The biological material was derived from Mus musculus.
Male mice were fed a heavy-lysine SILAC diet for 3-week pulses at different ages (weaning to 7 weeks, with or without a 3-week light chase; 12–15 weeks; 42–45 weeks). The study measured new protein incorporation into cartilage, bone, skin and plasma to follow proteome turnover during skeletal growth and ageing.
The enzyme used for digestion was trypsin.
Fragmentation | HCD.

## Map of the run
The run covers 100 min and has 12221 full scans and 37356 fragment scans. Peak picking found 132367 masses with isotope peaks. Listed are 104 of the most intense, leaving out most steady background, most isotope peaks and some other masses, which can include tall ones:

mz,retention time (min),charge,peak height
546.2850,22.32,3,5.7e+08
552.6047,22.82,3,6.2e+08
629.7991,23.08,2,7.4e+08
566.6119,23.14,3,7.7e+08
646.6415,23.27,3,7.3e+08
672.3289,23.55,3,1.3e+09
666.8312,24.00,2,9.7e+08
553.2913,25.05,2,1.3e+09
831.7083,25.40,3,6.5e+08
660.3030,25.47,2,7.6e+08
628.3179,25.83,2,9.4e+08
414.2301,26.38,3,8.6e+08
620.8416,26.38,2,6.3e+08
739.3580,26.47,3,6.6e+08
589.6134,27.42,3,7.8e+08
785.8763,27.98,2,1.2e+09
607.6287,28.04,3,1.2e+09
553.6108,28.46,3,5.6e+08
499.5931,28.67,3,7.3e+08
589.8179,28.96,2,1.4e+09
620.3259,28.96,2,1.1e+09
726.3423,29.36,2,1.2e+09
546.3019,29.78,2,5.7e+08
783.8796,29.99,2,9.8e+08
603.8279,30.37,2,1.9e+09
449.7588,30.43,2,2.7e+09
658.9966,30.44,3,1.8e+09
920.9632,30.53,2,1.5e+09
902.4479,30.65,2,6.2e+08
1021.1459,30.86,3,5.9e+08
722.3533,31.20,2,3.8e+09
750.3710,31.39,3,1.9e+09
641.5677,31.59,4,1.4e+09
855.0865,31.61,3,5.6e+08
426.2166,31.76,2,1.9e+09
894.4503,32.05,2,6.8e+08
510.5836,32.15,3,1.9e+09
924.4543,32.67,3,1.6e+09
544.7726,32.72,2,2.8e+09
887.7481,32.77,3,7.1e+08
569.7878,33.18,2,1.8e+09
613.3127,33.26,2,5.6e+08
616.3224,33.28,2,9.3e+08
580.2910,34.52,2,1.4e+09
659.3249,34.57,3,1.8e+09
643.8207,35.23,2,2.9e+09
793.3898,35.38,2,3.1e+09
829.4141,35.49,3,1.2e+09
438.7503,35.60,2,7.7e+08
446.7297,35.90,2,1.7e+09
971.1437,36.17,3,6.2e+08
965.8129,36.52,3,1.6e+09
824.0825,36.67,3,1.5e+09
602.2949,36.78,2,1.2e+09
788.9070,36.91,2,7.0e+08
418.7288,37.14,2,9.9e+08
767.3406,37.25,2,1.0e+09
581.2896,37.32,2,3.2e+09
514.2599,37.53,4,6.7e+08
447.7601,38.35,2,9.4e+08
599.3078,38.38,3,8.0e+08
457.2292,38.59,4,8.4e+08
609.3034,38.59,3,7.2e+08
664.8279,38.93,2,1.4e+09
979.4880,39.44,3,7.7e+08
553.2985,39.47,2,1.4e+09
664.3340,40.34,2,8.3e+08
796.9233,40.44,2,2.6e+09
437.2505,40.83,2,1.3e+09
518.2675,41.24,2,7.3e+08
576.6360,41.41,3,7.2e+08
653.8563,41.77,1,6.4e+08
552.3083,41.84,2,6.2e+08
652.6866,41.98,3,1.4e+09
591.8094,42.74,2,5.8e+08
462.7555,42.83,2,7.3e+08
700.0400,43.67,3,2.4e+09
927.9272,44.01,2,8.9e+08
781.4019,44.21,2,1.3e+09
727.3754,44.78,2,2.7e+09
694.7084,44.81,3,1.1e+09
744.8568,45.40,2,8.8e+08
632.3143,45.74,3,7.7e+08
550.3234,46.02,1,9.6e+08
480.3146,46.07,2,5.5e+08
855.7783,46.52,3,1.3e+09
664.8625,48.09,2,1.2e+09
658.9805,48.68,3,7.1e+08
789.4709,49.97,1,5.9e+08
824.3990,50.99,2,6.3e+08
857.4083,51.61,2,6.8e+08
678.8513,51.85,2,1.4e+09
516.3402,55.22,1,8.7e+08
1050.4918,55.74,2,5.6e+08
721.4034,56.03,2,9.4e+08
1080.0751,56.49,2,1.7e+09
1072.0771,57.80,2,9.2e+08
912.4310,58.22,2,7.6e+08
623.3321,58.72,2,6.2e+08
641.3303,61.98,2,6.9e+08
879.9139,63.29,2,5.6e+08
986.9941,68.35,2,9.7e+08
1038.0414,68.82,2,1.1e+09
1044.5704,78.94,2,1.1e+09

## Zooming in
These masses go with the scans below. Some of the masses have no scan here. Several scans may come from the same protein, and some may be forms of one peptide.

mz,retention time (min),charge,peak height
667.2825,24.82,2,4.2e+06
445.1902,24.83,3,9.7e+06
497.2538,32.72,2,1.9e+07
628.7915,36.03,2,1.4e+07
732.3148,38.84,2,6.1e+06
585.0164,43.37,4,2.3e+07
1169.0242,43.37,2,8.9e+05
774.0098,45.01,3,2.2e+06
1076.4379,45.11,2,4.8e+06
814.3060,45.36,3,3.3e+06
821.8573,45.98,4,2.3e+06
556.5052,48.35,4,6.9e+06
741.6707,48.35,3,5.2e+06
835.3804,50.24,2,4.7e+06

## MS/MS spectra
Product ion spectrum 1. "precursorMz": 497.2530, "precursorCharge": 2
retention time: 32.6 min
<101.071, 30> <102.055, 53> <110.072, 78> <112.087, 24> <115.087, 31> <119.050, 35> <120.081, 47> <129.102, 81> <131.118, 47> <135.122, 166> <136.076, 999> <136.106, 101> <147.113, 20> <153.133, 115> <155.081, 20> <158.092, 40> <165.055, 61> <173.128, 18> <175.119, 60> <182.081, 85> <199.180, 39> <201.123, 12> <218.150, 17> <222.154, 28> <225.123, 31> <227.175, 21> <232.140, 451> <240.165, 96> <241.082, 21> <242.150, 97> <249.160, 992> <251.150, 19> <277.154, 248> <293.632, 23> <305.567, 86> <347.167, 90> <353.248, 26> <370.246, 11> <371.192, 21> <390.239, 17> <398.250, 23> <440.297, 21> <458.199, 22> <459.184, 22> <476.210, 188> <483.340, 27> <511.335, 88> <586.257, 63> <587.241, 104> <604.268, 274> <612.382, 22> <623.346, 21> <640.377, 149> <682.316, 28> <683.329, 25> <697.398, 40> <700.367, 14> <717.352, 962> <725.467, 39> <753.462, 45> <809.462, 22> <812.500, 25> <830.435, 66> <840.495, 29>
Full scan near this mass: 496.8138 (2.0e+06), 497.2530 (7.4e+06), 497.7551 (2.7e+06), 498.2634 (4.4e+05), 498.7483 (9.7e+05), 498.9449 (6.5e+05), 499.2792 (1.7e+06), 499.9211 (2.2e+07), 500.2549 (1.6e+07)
Fragment ions: 175.119 y1+; 232.140 y2+; 347.167 y3+; 476.210 y4+; 604.268 y5+; 717.352 y6+; 830.435 y7+; 277.154 b2+; 390.239 b3+; 158.092 y1-NH3+; 458.199 y4-H2O+; 459.184 y4-NH3+; 586.257 y5-H2O+; 587.241 y5-NH3+; 293.632 y5-H2O++; 249.160 a2+; 199.180 internal IL-CO; 227.175 internal IL; 242.150 internal LQ; 371.192 internal LQE; 101.071 imm Q; 102.055 imm E; 112.087 imm R-NH3; 136.076 imm Y
Top candidate: YILQEDGR
Conf.: 99%
Protein: Fibrillin-1 (Fbn1, Q61554)

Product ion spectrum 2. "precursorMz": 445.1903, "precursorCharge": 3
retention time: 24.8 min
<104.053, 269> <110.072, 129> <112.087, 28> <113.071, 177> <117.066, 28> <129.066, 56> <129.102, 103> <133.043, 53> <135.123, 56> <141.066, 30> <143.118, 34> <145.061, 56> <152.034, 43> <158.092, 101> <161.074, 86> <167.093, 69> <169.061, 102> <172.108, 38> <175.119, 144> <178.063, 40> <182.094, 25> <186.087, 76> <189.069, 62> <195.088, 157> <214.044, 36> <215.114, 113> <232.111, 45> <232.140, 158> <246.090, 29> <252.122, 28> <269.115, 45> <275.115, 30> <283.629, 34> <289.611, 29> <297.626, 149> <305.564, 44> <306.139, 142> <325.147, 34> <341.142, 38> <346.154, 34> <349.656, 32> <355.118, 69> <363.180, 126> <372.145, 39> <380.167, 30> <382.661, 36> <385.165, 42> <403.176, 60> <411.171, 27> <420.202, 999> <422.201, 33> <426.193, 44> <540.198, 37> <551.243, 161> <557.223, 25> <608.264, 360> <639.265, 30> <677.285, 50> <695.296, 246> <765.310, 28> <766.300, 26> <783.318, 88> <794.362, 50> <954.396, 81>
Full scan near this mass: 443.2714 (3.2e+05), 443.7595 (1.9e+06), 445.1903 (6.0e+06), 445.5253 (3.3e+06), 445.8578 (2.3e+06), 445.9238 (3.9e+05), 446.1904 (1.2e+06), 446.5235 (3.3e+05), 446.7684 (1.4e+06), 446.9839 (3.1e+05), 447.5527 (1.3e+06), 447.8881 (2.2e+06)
Fragment ions: 175.119 y1+; 232.140 y2+; 363.180 y3+; 182.094 y3++; 420.202 y4+; 551.243 y5+; 608.264 y6+; 695.296 y7+; 794.362 y8+; 954.396 y9+; 186.087 b2+; 380.167 b4+; 540.198 b5+; 639.265 b6+; 783.318 b8+; 346.154 y3-NH3+; 403.176 y4-NH3+; 677.285 y7-H2O+; 169.061 b2-NH3+; 765.310 b8-H2O+; 766.300 b8-NH3+; 158.092 a2+; 215.114 a3+; 117.066 internal SG-CO; 145.061 internal SG; 161.074 internal GM-CO; 167.093 internal GH-CO; 189.069 internal GM; 195.088 internal GH; 246.090 internal GMG; 355.118 internal GHC(+57.02); 104.053 imm M; 110.072 imm H; 112.087 imm R-NH3; 133.043 imm C(cam)
Top candidate: GQGHC(+57.02)VSGMGMGR
Conf.: 99%
Protein: Fibrillin-1 (Fbn1, Q61554)

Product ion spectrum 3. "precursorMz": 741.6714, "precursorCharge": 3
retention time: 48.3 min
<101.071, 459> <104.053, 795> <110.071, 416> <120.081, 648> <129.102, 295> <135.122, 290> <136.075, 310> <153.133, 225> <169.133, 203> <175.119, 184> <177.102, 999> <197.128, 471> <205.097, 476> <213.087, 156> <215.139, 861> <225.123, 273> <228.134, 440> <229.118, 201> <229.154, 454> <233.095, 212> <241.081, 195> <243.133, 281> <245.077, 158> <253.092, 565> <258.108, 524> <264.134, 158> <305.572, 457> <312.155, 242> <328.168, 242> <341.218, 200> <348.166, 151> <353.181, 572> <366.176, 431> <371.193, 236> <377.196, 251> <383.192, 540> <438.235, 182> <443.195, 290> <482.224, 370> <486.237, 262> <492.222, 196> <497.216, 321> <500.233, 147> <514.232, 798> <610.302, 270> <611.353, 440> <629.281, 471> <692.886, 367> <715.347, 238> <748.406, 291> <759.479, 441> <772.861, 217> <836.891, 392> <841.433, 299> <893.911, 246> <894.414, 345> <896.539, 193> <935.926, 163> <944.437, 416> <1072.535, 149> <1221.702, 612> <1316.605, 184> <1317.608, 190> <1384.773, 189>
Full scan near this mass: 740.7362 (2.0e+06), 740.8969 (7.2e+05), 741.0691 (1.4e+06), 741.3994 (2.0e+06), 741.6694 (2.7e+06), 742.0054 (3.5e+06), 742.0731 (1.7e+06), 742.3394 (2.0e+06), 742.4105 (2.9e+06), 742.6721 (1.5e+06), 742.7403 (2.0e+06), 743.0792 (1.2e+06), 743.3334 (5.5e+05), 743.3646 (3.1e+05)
Fragment ions: 175.119 y1+; 377.196 y3+; 492.222 y4+; 629.281 y5+; 841.433 y7+; 1072.535 y9+; 1316.605 y11+; 715.347 y12++; 772.861 y13++; 836.891 y15++; 893.911 y16++; 944.437 y17++; 205.097 b2+; 935.926 y17-NH3++; 177.102 a2+; 366.176 internal IHD; 104.053 imm M; 110.071 imm H; 120.081 imm F; 894.414 y16++ iso1; 1317.608 y11+ iso1
Top candidate: GFMTNGADIDECKVIHDVCR
Conf.: 99%
Protein: Fibrillin-1 (Fbn1, Q61554)

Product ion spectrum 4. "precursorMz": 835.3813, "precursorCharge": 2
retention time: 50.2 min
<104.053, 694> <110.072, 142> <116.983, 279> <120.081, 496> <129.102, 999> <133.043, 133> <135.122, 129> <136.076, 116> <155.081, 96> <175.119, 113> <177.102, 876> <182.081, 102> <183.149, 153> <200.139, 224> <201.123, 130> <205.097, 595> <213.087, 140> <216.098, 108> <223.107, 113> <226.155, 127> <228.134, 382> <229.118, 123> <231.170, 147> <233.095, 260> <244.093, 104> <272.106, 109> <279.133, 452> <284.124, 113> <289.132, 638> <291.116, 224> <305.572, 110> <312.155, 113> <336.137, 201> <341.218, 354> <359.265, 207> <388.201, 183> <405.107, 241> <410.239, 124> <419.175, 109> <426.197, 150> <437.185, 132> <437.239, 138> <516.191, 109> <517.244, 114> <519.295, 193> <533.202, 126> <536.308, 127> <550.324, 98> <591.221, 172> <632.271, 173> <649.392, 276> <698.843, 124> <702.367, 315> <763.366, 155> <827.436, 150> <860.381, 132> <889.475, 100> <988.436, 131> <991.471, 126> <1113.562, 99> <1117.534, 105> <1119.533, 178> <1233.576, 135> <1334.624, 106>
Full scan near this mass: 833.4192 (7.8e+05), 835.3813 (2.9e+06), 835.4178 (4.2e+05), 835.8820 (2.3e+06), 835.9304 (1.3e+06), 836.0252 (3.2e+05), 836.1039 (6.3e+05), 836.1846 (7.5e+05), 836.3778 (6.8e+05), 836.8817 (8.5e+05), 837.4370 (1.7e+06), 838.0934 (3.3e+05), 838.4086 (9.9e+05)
Compared with scan 3, this peptide measures about 553.24 Da lighter. Recurring here: scan 3's b2+. Shifted by that mass: scan 3's y9+ to 519.295 (y4+ here), y11+ to 763.366 (y6+ here).
Fragment ions: 231.170 y2+; 359.265 y3+; 519.295 y4+; 763.366 y6+; 991.471 y8+; 1119.533 y10+; 1233.576 y11+; 1334.624 y12+; 205.097 b2+; 336.137 b3+; 437.185 b4+; 419.175 b4-H2O+; 591.221 b6-NH3+; 177.102 a2+; 244.093 internal GAD; 388.201 internal C(+57.02)KV; 405.107 internal DEC(+57.02); 517.244 internal EC(+57.02)KV; 533.202 internal DEC(+57.02)K; 104.053 imm M; 120.081 imm F; 133.043 imm C(cam)
Top candidate: GFMTNGADIDEC(+57.02)KVI
Conf.: 99%
Protein: Fibrillin-1 (Fbn1, Q61554)

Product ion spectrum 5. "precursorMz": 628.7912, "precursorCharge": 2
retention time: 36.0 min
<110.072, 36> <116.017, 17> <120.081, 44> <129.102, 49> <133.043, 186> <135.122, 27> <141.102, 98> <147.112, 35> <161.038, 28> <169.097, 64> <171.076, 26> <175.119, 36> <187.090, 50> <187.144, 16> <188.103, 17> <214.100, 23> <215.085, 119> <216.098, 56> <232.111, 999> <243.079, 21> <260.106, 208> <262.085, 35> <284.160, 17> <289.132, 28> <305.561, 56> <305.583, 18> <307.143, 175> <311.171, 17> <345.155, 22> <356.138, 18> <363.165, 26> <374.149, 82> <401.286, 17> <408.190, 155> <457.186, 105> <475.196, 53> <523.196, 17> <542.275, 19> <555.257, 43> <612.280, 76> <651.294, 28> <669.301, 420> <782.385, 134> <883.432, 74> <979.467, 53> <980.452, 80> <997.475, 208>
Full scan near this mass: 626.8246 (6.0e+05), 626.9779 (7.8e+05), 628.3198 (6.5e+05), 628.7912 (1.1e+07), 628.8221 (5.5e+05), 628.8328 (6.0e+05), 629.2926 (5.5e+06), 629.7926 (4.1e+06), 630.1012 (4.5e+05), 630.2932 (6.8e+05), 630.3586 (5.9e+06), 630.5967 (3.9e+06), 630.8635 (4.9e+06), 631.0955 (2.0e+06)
Fragment ions: 147.112 y1+; 307.143 y2+; 408.190 y3+; 555.257 y4+; 612.280 y5+; 669.301 y6+; 782.385 y7+; 883.432 y8+; 997.475 y9+; 260.106 b2+; 374.149 b3+; 475.196 b4+; 129.102 y1-H2O+; 289.132 y2-H2O+; 651.294 y6-H2O+; 979.467 y9-H2O+; 980.452 y9-NH3+; 356.138 b3-H2O+; 457.186 b4-H2O+; 133.043 a1+; 232.111 a2+; 188.103 internal NT-CO; 216.098 internal NT; 262.085 internal TC(+57.02); 363.165 internal GGFT; 120.081 imm F
Top candidate: C(+57.02)VNTIGGFTC(+57.02)K
Conf.: 50%
Next best: C(+57.02)VNTLGGFTC(+57.02)K, 50%
Protein: Fibrillin-1 (Fbn1, Q61554) (or a close relative)

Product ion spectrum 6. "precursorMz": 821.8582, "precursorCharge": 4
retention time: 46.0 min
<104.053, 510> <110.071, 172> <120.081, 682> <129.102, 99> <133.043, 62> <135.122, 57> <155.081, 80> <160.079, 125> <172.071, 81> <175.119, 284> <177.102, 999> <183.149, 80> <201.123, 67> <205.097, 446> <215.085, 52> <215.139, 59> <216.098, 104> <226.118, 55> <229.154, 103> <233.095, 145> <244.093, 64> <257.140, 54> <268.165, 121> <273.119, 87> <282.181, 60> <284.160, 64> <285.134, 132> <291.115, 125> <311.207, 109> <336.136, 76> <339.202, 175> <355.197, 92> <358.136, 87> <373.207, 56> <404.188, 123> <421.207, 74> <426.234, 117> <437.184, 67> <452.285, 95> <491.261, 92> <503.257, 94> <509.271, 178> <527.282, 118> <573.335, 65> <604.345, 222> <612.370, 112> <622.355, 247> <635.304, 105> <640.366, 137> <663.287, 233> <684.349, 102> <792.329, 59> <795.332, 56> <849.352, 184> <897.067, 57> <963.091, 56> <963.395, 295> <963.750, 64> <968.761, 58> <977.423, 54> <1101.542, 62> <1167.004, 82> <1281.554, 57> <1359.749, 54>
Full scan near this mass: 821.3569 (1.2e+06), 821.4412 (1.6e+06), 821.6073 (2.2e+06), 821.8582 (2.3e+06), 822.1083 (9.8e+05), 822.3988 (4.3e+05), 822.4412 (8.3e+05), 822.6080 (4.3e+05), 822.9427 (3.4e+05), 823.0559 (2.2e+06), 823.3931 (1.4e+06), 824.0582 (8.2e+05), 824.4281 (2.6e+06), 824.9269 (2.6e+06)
Fragment ions: 175.119 y1+; 404.188 y3+; 503.257 y4+; 663.287 y5+; 792.329 y6+; 849.352 y7+; 963.395 y8+; 205.097 b2+; 336.136 b3+; 437.184 b4+; 273.119 y2-NH3+; 177.102 a2+; 172.071 internal NG; 215.085 internal MT-H2O; 233.095 internal MT; 244.093 internal N(+0.98)GA; 104.053 imm M; 110.071 imm H; 120.081 imm F; 133.043 imm C(cam)
Top candidate: GFMTN(+0.98)GADIDEC(+57.02)KVIHDVC(+57.02)RNGEC(+57.02)VNDR selected as M+2
Conf.: 75%
Next best: GFMTNGADIDEC(+57.02)KVIHDVC(+57.02)RN(+0.98)GEC(+57.02)VNDR selected as M+2, 10%; another sequence or form, 15%
Protein: Fibrillin-1 (Fbn1, Q61554)

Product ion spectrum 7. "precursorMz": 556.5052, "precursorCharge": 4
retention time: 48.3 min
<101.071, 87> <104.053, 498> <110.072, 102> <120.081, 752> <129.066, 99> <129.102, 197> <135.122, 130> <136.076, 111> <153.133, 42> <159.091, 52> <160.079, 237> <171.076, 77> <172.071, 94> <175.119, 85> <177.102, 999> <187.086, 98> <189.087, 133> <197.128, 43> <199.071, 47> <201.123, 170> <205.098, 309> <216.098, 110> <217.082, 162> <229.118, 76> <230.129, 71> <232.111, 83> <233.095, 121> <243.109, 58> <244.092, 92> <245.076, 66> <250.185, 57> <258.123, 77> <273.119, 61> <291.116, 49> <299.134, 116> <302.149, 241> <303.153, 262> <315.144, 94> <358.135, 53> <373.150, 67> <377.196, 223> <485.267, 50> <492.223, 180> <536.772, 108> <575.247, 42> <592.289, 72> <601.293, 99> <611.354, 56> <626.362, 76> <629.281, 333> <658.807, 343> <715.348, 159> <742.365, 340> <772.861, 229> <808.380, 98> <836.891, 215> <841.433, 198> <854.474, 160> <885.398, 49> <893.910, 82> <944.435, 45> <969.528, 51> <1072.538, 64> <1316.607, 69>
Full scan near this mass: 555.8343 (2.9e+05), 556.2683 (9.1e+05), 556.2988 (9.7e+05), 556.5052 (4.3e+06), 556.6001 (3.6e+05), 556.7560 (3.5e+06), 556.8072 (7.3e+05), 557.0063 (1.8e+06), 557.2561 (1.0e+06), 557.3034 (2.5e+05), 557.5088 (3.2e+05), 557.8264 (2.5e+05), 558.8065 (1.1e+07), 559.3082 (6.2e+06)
The same neutral mass as scan 3, at another charge and at about the same time. Shared peaks include scan 3's y7+, y9+, y11+, y12++, y13++, y15++, y16++ and y17++.
Fragment ions: 175.119 y1+; 377.196 y3+; 492.223 y4+; 629.281 y5+; 315.144 y5++; 742.365 y6+; 841.433 y7+; 969.528 y8+; 485.267 y8++; 1072.538 y9+; 536.772 y9++; 601.293 y10++; 1316.607 y11+; 658.807 y11++; 715.348 y12++; 772.861 y13++; 808.380 y14++; 836.891 y15++; 893.910 y16++; 944.435 y17++; 205.098 b2+; 592.289 y10-H2O++; 885.398 y16-NH3++; 187.086 b2-H2O+; 177.102 a2+; 101.071 internal GA-CO; 129.066 internal GA; 172.071 internal NG; 201.123 internal DI-CO; 216.098 internal TN; 217.082 internal DE-CO; 229.118 internal DI; 232.111 internal CK; 233.095 internal MT; 243.109 internal NGA; 244.092 internal GAD; 245.076 internal DE; 273.119 internal TNG; 358.135 internal NGAD; 104.053 imm M; 110.072 imm H; 120.081 imm F
Top candidate: GFMTNGADIDECKVIHDVCR
Conf.: 99%
Protein: Fibrillin-1 (Fbn1, Q61554)

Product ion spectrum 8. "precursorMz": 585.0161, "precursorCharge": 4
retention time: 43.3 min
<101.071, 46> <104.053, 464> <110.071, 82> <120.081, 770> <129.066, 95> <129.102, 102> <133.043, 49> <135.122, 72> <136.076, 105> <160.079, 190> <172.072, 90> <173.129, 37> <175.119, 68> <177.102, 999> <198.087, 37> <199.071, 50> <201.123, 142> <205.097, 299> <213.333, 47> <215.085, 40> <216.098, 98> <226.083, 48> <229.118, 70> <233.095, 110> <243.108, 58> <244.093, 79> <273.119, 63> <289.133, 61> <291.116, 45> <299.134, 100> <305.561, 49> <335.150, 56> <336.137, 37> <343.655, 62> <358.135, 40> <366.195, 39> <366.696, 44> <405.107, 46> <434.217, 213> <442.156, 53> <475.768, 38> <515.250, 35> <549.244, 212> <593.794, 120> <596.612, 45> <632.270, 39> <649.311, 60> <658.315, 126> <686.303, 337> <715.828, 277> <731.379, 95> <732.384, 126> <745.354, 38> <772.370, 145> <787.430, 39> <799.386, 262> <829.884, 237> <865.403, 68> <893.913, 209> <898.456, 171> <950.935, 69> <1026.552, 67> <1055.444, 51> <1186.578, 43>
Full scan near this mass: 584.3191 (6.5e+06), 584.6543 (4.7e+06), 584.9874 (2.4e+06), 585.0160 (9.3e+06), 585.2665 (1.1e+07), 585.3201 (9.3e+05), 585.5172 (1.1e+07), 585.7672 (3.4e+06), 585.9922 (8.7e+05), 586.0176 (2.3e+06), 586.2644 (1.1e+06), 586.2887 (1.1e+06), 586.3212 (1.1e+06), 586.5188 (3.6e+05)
Compared with scan 3, this peptide measures about 114.04 Da heavier. The peaks in common include scan 3's b2+ and y1+. Shifted by that mass, divided by the ion's charge: that scan's y9+ to 1186.578, y12++ to 772.370, y13++ to 829.884, y15++ to 893.913, y16++ to 950.935.
Fragment ions: 175.119 y1+; 335.150 y2+; 434.217 y3+; 549.244 y4+; 686.303 y5+; 343.655 y5++; 799.386 y6+; 898.456 y7+; 1026.552 y8+; 1186.578 y9+; 593.794 y9++; 658.315 y10++; 715.828 y11++; 772.370 y12++; 515.250 y12+++; 829.884 y13++; 865.403 y14++; 893.913 y15++; 950.935 y16++; 205.097 b2+; 336.137 b3+; 649.311 y10-H2O++; 177.102 a2+; 101.071 internal GA-CO; 129.066 internal GA; 172.072 internal NG; 198.087 internal TN-H2O; 201.123 internal DI-CO; 215.085 internal MT-H2O; 216.098 internal TN; 229.118 internal DI; 233.095 internal MT; 243.108 internal NGA; 244.093 internal GAD; 273.119 internal TNG; 289.133 internal C(+57.02)K; 358.135 internal NGAD; 405.107 internal DEC(+57.02); 104.053 imm M; 110.071 imm H; 120.081 imm F; 133.043 imm C(cam)
Top candidate: GFMTNGADIDEC(+57.02)KVIHDVC(+57.02)R
Conf.: 99%
Protein: Fibrillin-1 (Fbn1, Q61554)

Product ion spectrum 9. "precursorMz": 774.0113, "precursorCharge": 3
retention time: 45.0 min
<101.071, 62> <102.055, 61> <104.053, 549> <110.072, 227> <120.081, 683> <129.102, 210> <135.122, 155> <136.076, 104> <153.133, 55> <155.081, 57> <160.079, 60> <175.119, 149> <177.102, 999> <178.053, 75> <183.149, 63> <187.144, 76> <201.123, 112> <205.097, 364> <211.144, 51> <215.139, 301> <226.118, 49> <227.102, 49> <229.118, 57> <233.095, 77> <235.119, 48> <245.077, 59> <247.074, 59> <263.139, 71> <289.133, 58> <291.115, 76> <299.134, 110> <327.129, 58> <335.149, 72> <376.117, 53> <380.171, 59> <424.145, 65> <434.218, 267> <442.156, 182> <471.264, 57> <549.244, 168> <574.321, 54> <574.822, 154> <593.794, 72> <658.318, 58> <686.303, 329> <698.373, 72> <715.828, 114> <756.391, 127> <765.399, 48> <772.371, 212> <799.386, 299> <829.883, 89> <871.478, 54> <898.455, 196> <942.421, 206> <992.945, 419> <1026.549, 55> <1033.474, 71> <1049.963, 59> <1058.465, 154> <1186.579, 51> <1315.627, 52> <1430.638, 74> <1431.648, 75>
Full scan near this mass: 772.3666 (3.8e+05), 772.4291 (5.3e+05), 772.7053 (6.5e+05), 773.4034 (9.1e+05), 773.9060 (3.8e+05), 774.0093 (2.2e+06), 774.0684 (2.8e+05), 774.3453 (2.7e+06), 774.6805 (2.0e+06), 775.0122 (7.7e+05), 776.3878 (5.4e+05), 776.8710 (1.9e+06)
Against scan 8, this peptide measures about 17.02 Da lighter. Recurring here: that scan's y7+, y8+, y9+, y9++, y10++, y11++, y12++ and y13++. Moved by the same mass, divided by the ion's charge: that scan's y16++ to 942.421.
Fragment ions: 175.119 y1+; 335.149 y2+; 434.218 y3+; 549.244 y4+; 686.303 y5+; 799.386 y6+; 898.455 y7+; 1026.549 y8+; 1186.579 y9+; 593.794 y9++; 1315.627 y10+; 658.318 y10++; 1430.638 y11+; 715.828 y11++; 772.371 y12++; 829.883 y13++; 942.421 y16++; 992.945 y17++; 1058.465 y18++; 205.097 b2+; 177.102 a2+; 201.123 internal DI-CO; 229.118 internal DI; 233.095 internal MT; 245.077 internal DE; 289.133 internal C(+57.02)K; 327.129 internal TN(-17.03)GA; 102.055 imm E; 104.053 imm M; 110.072 imm H; 120.081 imm F; 1431.648 y11+ iso1
Top candidate: GFMTN(-17.03)GADIDEC(+57.02)KVIHDVC(+57.02)R
Conf.: 70%
Next best: another sequence or form, 30%
Protein: Fibrillin-1 (Fbn1, Q61554), if the peptide is right

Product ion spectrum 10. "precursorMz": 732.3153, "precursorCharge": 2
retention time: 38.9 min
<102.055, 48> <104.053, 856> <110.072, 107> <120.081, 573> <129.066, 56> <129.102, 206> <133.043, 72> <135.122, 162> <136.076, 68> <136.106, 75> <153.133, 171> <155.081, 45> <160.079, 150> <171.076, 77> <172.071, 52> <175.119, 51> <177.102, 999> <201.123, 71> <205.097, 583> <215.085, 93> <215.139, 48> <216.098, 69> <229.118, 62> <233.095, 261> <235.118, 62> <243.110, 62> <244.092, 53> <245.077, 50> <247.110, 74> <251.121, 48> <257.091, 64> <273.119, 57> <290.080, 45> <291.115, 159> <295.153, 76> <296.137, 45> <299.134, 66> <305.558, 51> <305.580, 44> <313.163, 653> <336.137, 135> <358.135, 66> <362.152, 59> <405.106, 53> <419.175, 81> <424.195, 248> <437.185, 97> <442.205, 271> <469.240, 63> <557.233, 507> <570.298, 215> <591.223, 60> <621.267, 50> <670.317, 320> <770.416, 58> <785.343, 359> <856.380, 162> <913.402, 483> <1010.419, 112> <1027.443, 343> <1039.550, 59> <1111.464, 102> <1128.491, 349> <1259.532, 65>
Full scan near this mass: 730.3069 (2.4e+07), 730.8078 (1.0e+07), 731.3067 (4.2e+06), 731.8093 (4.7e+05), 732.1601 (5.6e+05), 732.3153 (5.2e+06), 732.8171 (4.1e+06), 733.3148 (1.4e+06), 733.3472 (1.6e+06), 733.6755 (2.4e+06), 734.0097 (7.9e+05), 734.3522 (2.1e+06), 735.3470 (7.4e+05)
Compared with scan 4, the neutral mass is about 206.13 Da lighter. Shared peaks include that scan's b2+, b3+ and b4+. Shifted by that mass: scan 4's y3+ to 153.133 (y1+ here), y4+ to 313.163 (y2+ here), y6+ to 557.233 (y4+ here), y8+ to 785.343 (y6+ here), y10+ to 913.402 (y8+ here).
Fragment ions: 153.133 y1+; 313.163 y2+; 442.205 y3+; 557.233 y4+; 670.317 y5+; 785.343 y6+; 856.380 y7+; 913.402 y8+; 1027.443 y9+; 1128.491 y10+; 1259.532 y11+; 205.097 b2+; 336.137 b3+; 437.185 b4+; 135.122 y1-H2O+; 136.106 y1-NH3+; 295.153 y2-H2O+; 296.137 y2-NH3+; 424.195 y3-H2O+; 1010.419 y9-NH3+; 1111.464 y10-NH3+; 621.267 y11-H2O++; 419.175 b4-H2O+; 591.223 b6-NH3+; 177.102 a2+; 129.066 internal GA; 172.071 internal NG; 201.123 internal DI-CO; 215.085 internal MT-H2O; 216.098 internal TN; 229.118 internal DI; 233.095 internal MT; 243.110 internal NGA; 244.092 internal GAD; 245.077 internal DE; 273.119 internal TNG; 290.080 internal EC(+57.02); 358.135 internal NGAD; 405.106 internal DEC(+57.02); 102.055 imm E; 104.053 imm M; 120.081 imm F; 133.043 imm C(cam)
Top candidate: GFMTNGADIDEC(+57.02)K(+6.02)
Conf.: 99%
Protein: Fibrillin-1 (Fbn1, Q61554)

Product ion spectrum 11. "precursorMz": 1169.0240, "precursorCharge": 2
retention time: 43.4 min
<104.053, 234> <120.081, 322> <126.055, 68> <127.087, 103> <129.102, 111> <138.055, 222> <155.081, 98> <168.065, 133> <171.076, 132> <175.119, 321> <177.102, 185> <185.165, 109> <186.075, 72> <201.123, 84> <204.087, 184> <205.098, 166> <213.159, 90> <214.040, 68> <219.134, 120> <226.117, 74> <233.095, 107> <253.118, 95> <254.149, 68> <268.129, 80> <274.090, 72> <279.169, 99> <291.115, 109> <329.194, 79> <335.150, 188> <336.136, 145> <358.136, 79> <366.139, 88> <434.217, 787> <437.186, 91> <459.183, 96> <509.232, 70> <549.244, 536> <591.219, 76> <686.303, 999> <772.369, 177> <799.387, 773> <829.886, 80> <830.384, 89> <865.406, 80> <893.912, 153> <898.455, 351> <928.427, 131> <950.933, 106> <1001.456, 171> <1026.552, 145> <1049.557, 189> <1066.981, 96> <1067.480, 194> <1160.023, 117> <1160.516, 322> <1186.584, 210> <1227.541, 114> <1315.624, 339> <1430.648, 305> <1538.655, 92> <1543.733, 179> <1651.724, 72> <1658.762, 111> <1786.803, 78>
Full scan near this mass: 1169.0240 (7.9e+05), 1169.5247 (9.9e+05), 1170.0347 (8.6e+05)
The same neutral mass as scan 8, at another charge and at about the same time. Recurring here: scan 8's y7+, y8+, y9+, y12++, y13++, y14++, y15++ and y16++.
Fragment ions: 175.119 y1+; 335.150 y2+; 434.217 y3+; 549.244 y4+; 686.303 y5+; 799.387 y6+; 898.455 y7+; 1026.552 y8+; 1186.584 y9+; 1315.624 y10+; 1430.648 y11+; 1543.733 y12+; 772.369 y12++; 1658.762 y13+; 829.886 y13++; 865.406 y14++; 1786.803 y15+; 893.912 y15++; 950.933 y16++; 1001.456 y17++; 1066.981 y18++; 205.098 b2+; 336.136 b3+; 437.186 b4+; 1538.655 b14+; 1651.724 b15+; 591.219 b6-NH3+; 177.102 a2+; 1160.023 prec-H2O++; 1160.516 prec-NH3++; 185.165 internal VI-CO; 213.159 internal VI; 233.095 internal MT; 358.136 internal NGAD; 104.053 imm M; 120.081 imm F; 830.384 y13++ iso1; 1067.480 y18++ iso1
Top candidate: GFMTNGADIDEC(+57.02)KVIHDVC(+57.02)R
Conf.: 99%
Protein: Fibrillin-1 (Fbn1, Q61554)

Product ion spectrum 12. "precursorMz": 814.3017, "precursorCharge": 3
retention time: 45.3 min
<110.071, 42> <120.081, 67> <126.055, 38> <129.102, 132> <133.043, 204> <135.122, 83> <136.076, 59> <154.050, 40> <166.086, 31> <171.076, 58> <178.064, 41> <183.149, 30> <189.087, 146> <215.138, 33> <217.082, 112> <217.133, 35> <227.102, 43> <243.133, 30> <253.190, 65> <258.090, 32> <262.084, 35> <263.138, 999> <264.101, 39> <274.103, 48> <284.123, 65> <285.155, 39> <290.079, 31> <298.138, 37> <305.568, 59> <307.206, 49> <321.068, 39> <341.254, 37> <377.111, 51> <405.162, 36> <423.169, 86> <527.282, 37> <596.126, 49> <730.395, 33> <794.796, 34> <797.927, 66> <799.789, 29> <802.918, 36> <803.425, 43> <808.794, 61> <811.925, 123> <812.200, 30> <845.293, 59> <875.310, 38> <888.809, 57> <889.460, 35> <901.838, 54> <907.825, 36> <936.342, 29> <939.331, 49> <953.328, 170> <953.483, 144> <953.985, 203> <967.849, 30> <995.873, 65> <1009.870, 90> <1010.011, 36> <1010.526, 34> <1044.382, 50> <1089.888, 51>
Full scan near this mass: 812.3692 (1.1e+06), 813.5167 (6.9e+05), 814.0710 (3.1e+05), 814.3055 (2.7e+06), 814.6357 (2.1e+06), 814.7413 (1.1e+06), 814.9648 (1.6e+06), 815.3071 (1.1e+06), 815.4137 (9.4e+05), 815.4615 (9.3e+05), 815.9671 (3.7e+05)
Fragment ions: 166.086 y1+; 263.138 y2+; 423.169 y3+; 217.082 b2+; 377.111 b3+; 812.200 b6+; 808.794 b14++; 888.809 b15++; 953.328 b16++; 1009.870 b17++; 1089.888 b18++; 405.162 y3-H2O+; 799.789 b14-H2O++; 189.087 a2+; 215.138 internal EI-CO; 243.133 internal EI; 258.090 internal C(+57.02)P; 262.084 internal EC(+57.02)-CO; 290.079 internal EC(+57.02); 321.068 internal C(+57.02)C(+57.02); 596.126 internal C(+57.02)C(+57.02)C(+57.02)D; 110.071 imm H; 120.081 imm F; 133.043 imm C(cam)
Top candidate: SEC(+57.02)C(+57.02)C(+57.02)DGGRGWGPHC(+57.02)EIC(+57.02)PF
Conf.: 90%
Protein: Fibrillin-1 (Fbn1, Q61554)

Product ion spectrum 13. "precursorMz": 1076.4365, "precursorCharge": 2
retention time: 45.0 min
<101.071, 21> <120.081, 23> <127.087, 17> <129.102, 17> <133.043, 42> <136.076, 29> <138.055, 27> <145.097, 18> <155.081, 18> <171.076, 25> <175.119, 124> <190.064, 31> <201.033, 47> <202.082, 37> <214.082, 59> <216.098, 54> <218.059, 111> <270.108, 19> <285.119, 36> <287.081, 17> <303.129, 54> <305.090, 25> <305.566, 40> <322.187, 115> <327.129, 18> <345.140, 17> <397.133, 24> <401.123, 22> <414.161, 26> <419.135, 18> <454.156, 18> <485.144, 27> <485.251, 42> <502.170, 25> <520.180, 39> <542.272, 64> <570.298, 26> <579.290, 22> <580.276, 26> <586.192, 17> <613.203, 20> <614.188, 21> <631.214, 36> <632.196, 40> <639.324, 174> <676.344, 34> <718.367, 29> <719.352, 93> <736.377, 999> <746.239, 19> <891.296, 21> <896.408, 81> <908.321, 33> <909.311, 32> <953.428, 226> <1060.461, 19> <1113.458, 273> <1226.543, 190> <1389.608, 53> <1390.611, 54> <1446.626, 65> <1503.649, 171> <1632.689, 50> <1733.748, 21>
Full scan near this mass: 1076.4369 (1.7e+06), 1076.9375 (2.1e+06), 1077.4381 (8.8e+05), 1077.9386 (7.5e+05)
Fragment ions: 175.119 y1+; 322.187 y2+; 485.251 y3+; 542.272 y4+; 639.324 y5+; 736.377 y6+; 896.408 y7+; 953.428 y8+; 1113.458 y9+; 1226.543 y10+; 1389.608 y11+; 1446.626 y12+; 1503.649 y13+; 1632.689 y14+; 1733.748 y15+; 218.059 b2+; 305.090 b3+; 419.135 b4+; 520.180 b5+; 719.352 y6-NH3+; 287.081 b3-H2O+; 401.123 b4-H2O+; 502.170 b5-H2O+; 631.214 b6-H2O+; 632.196 b6-NH3+; 746.239 b8-NH3+; 908.321 b9-H2O+; 909.311 b9-NH3+; 190.064 a2+; 127.087 internal PG-CO; 155.081 internal PG; 202.082 internal SN; 216.098 internal NT; 285.119 internal SNT-H2O; 303.129 internal SNT; 327.129 internal NTE-H2O; 345.140 internal NTE; 120.081 imm F; 133.043 imm C(cam); 136.076 imm Y; 1390.611 y11+ iso1
Top candidate: GC(+57.02)SNTEGGYLC(+57.02)GC(+57.02)PPGYFR
Conf.: 99%
Protein: Fibrillin-1 (Fbn1, Q61554) (or a close relative)

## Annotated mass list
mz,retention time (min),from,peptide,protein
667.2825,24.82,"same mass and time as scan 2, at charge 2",GQGHC(+57.02)VSGMGMGR,Fbn1
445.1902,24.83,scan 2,GQGHC(+57.02)VSGMGMGR,Fbn1
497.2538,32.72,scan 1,YILQEDGR,Fbn1
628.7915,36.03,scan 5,C(+57.02)VNTIGGFTC(+57.02)K (I or L uncertain),Fbn1 (or a close relative)
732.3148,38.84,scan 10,GFMTNGADIDEC(+57.02)K(+6.02),Fbn1
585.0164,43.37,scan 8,GFMTNGADIDEC(+57.02)KVIHDVC(+57.02)R,Fbn1
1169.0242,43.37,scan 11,GFMTNGADIDEC(+57.02)KVIHDVC(+57.02)R,Fbn1
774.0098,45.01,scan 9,GFMTN(-17.03)GADIDEC(+57.02)KVIHDVC(+57.02)R (uncertain),"Fbn1, if the peptide is right"
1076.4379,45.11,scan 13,GC(+57.02)SNTEGGYLC(+57.02)GC(+57.02)PPGYFR,Fbn1 (or a close relative)
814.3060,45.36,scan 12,SEC(+57.02)C(+57.02)C(+57.02)DGGRGWGPHC(+57.02)EIC(+57.02)PF,Fbn1
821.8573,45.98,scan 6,GFMTN(+0.98)GADIDEC(+57.02)KVIHDVC(+57.02)RNGEC(+57.02)VNDR selected as M+2 (uncertain),Fbn1
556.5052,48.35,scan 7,GFMTNGADIDECKVIHDVCR,Fbn1
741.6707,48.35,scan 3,GFMTNGADIDECKVIHDVCR,Fbn1
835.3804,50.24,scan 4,GFMTNGADIDEC(+57.02)KVI,Fbn1

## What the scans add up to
- Scans 1, 2, 3, 4, 5, 6, 7, 8, 10, 11, 12 and 13: 9 peptides of Fibrillin-1 (Fbn1, Q61554). These scans cover residues 2363-2382, 2397-2424, 2476-2483, 2502-2512, 2664-2682 and 2684-2696 of its 2873 residues. 2 of the peptides could also come from a close relative. Scan 9 may belong here too.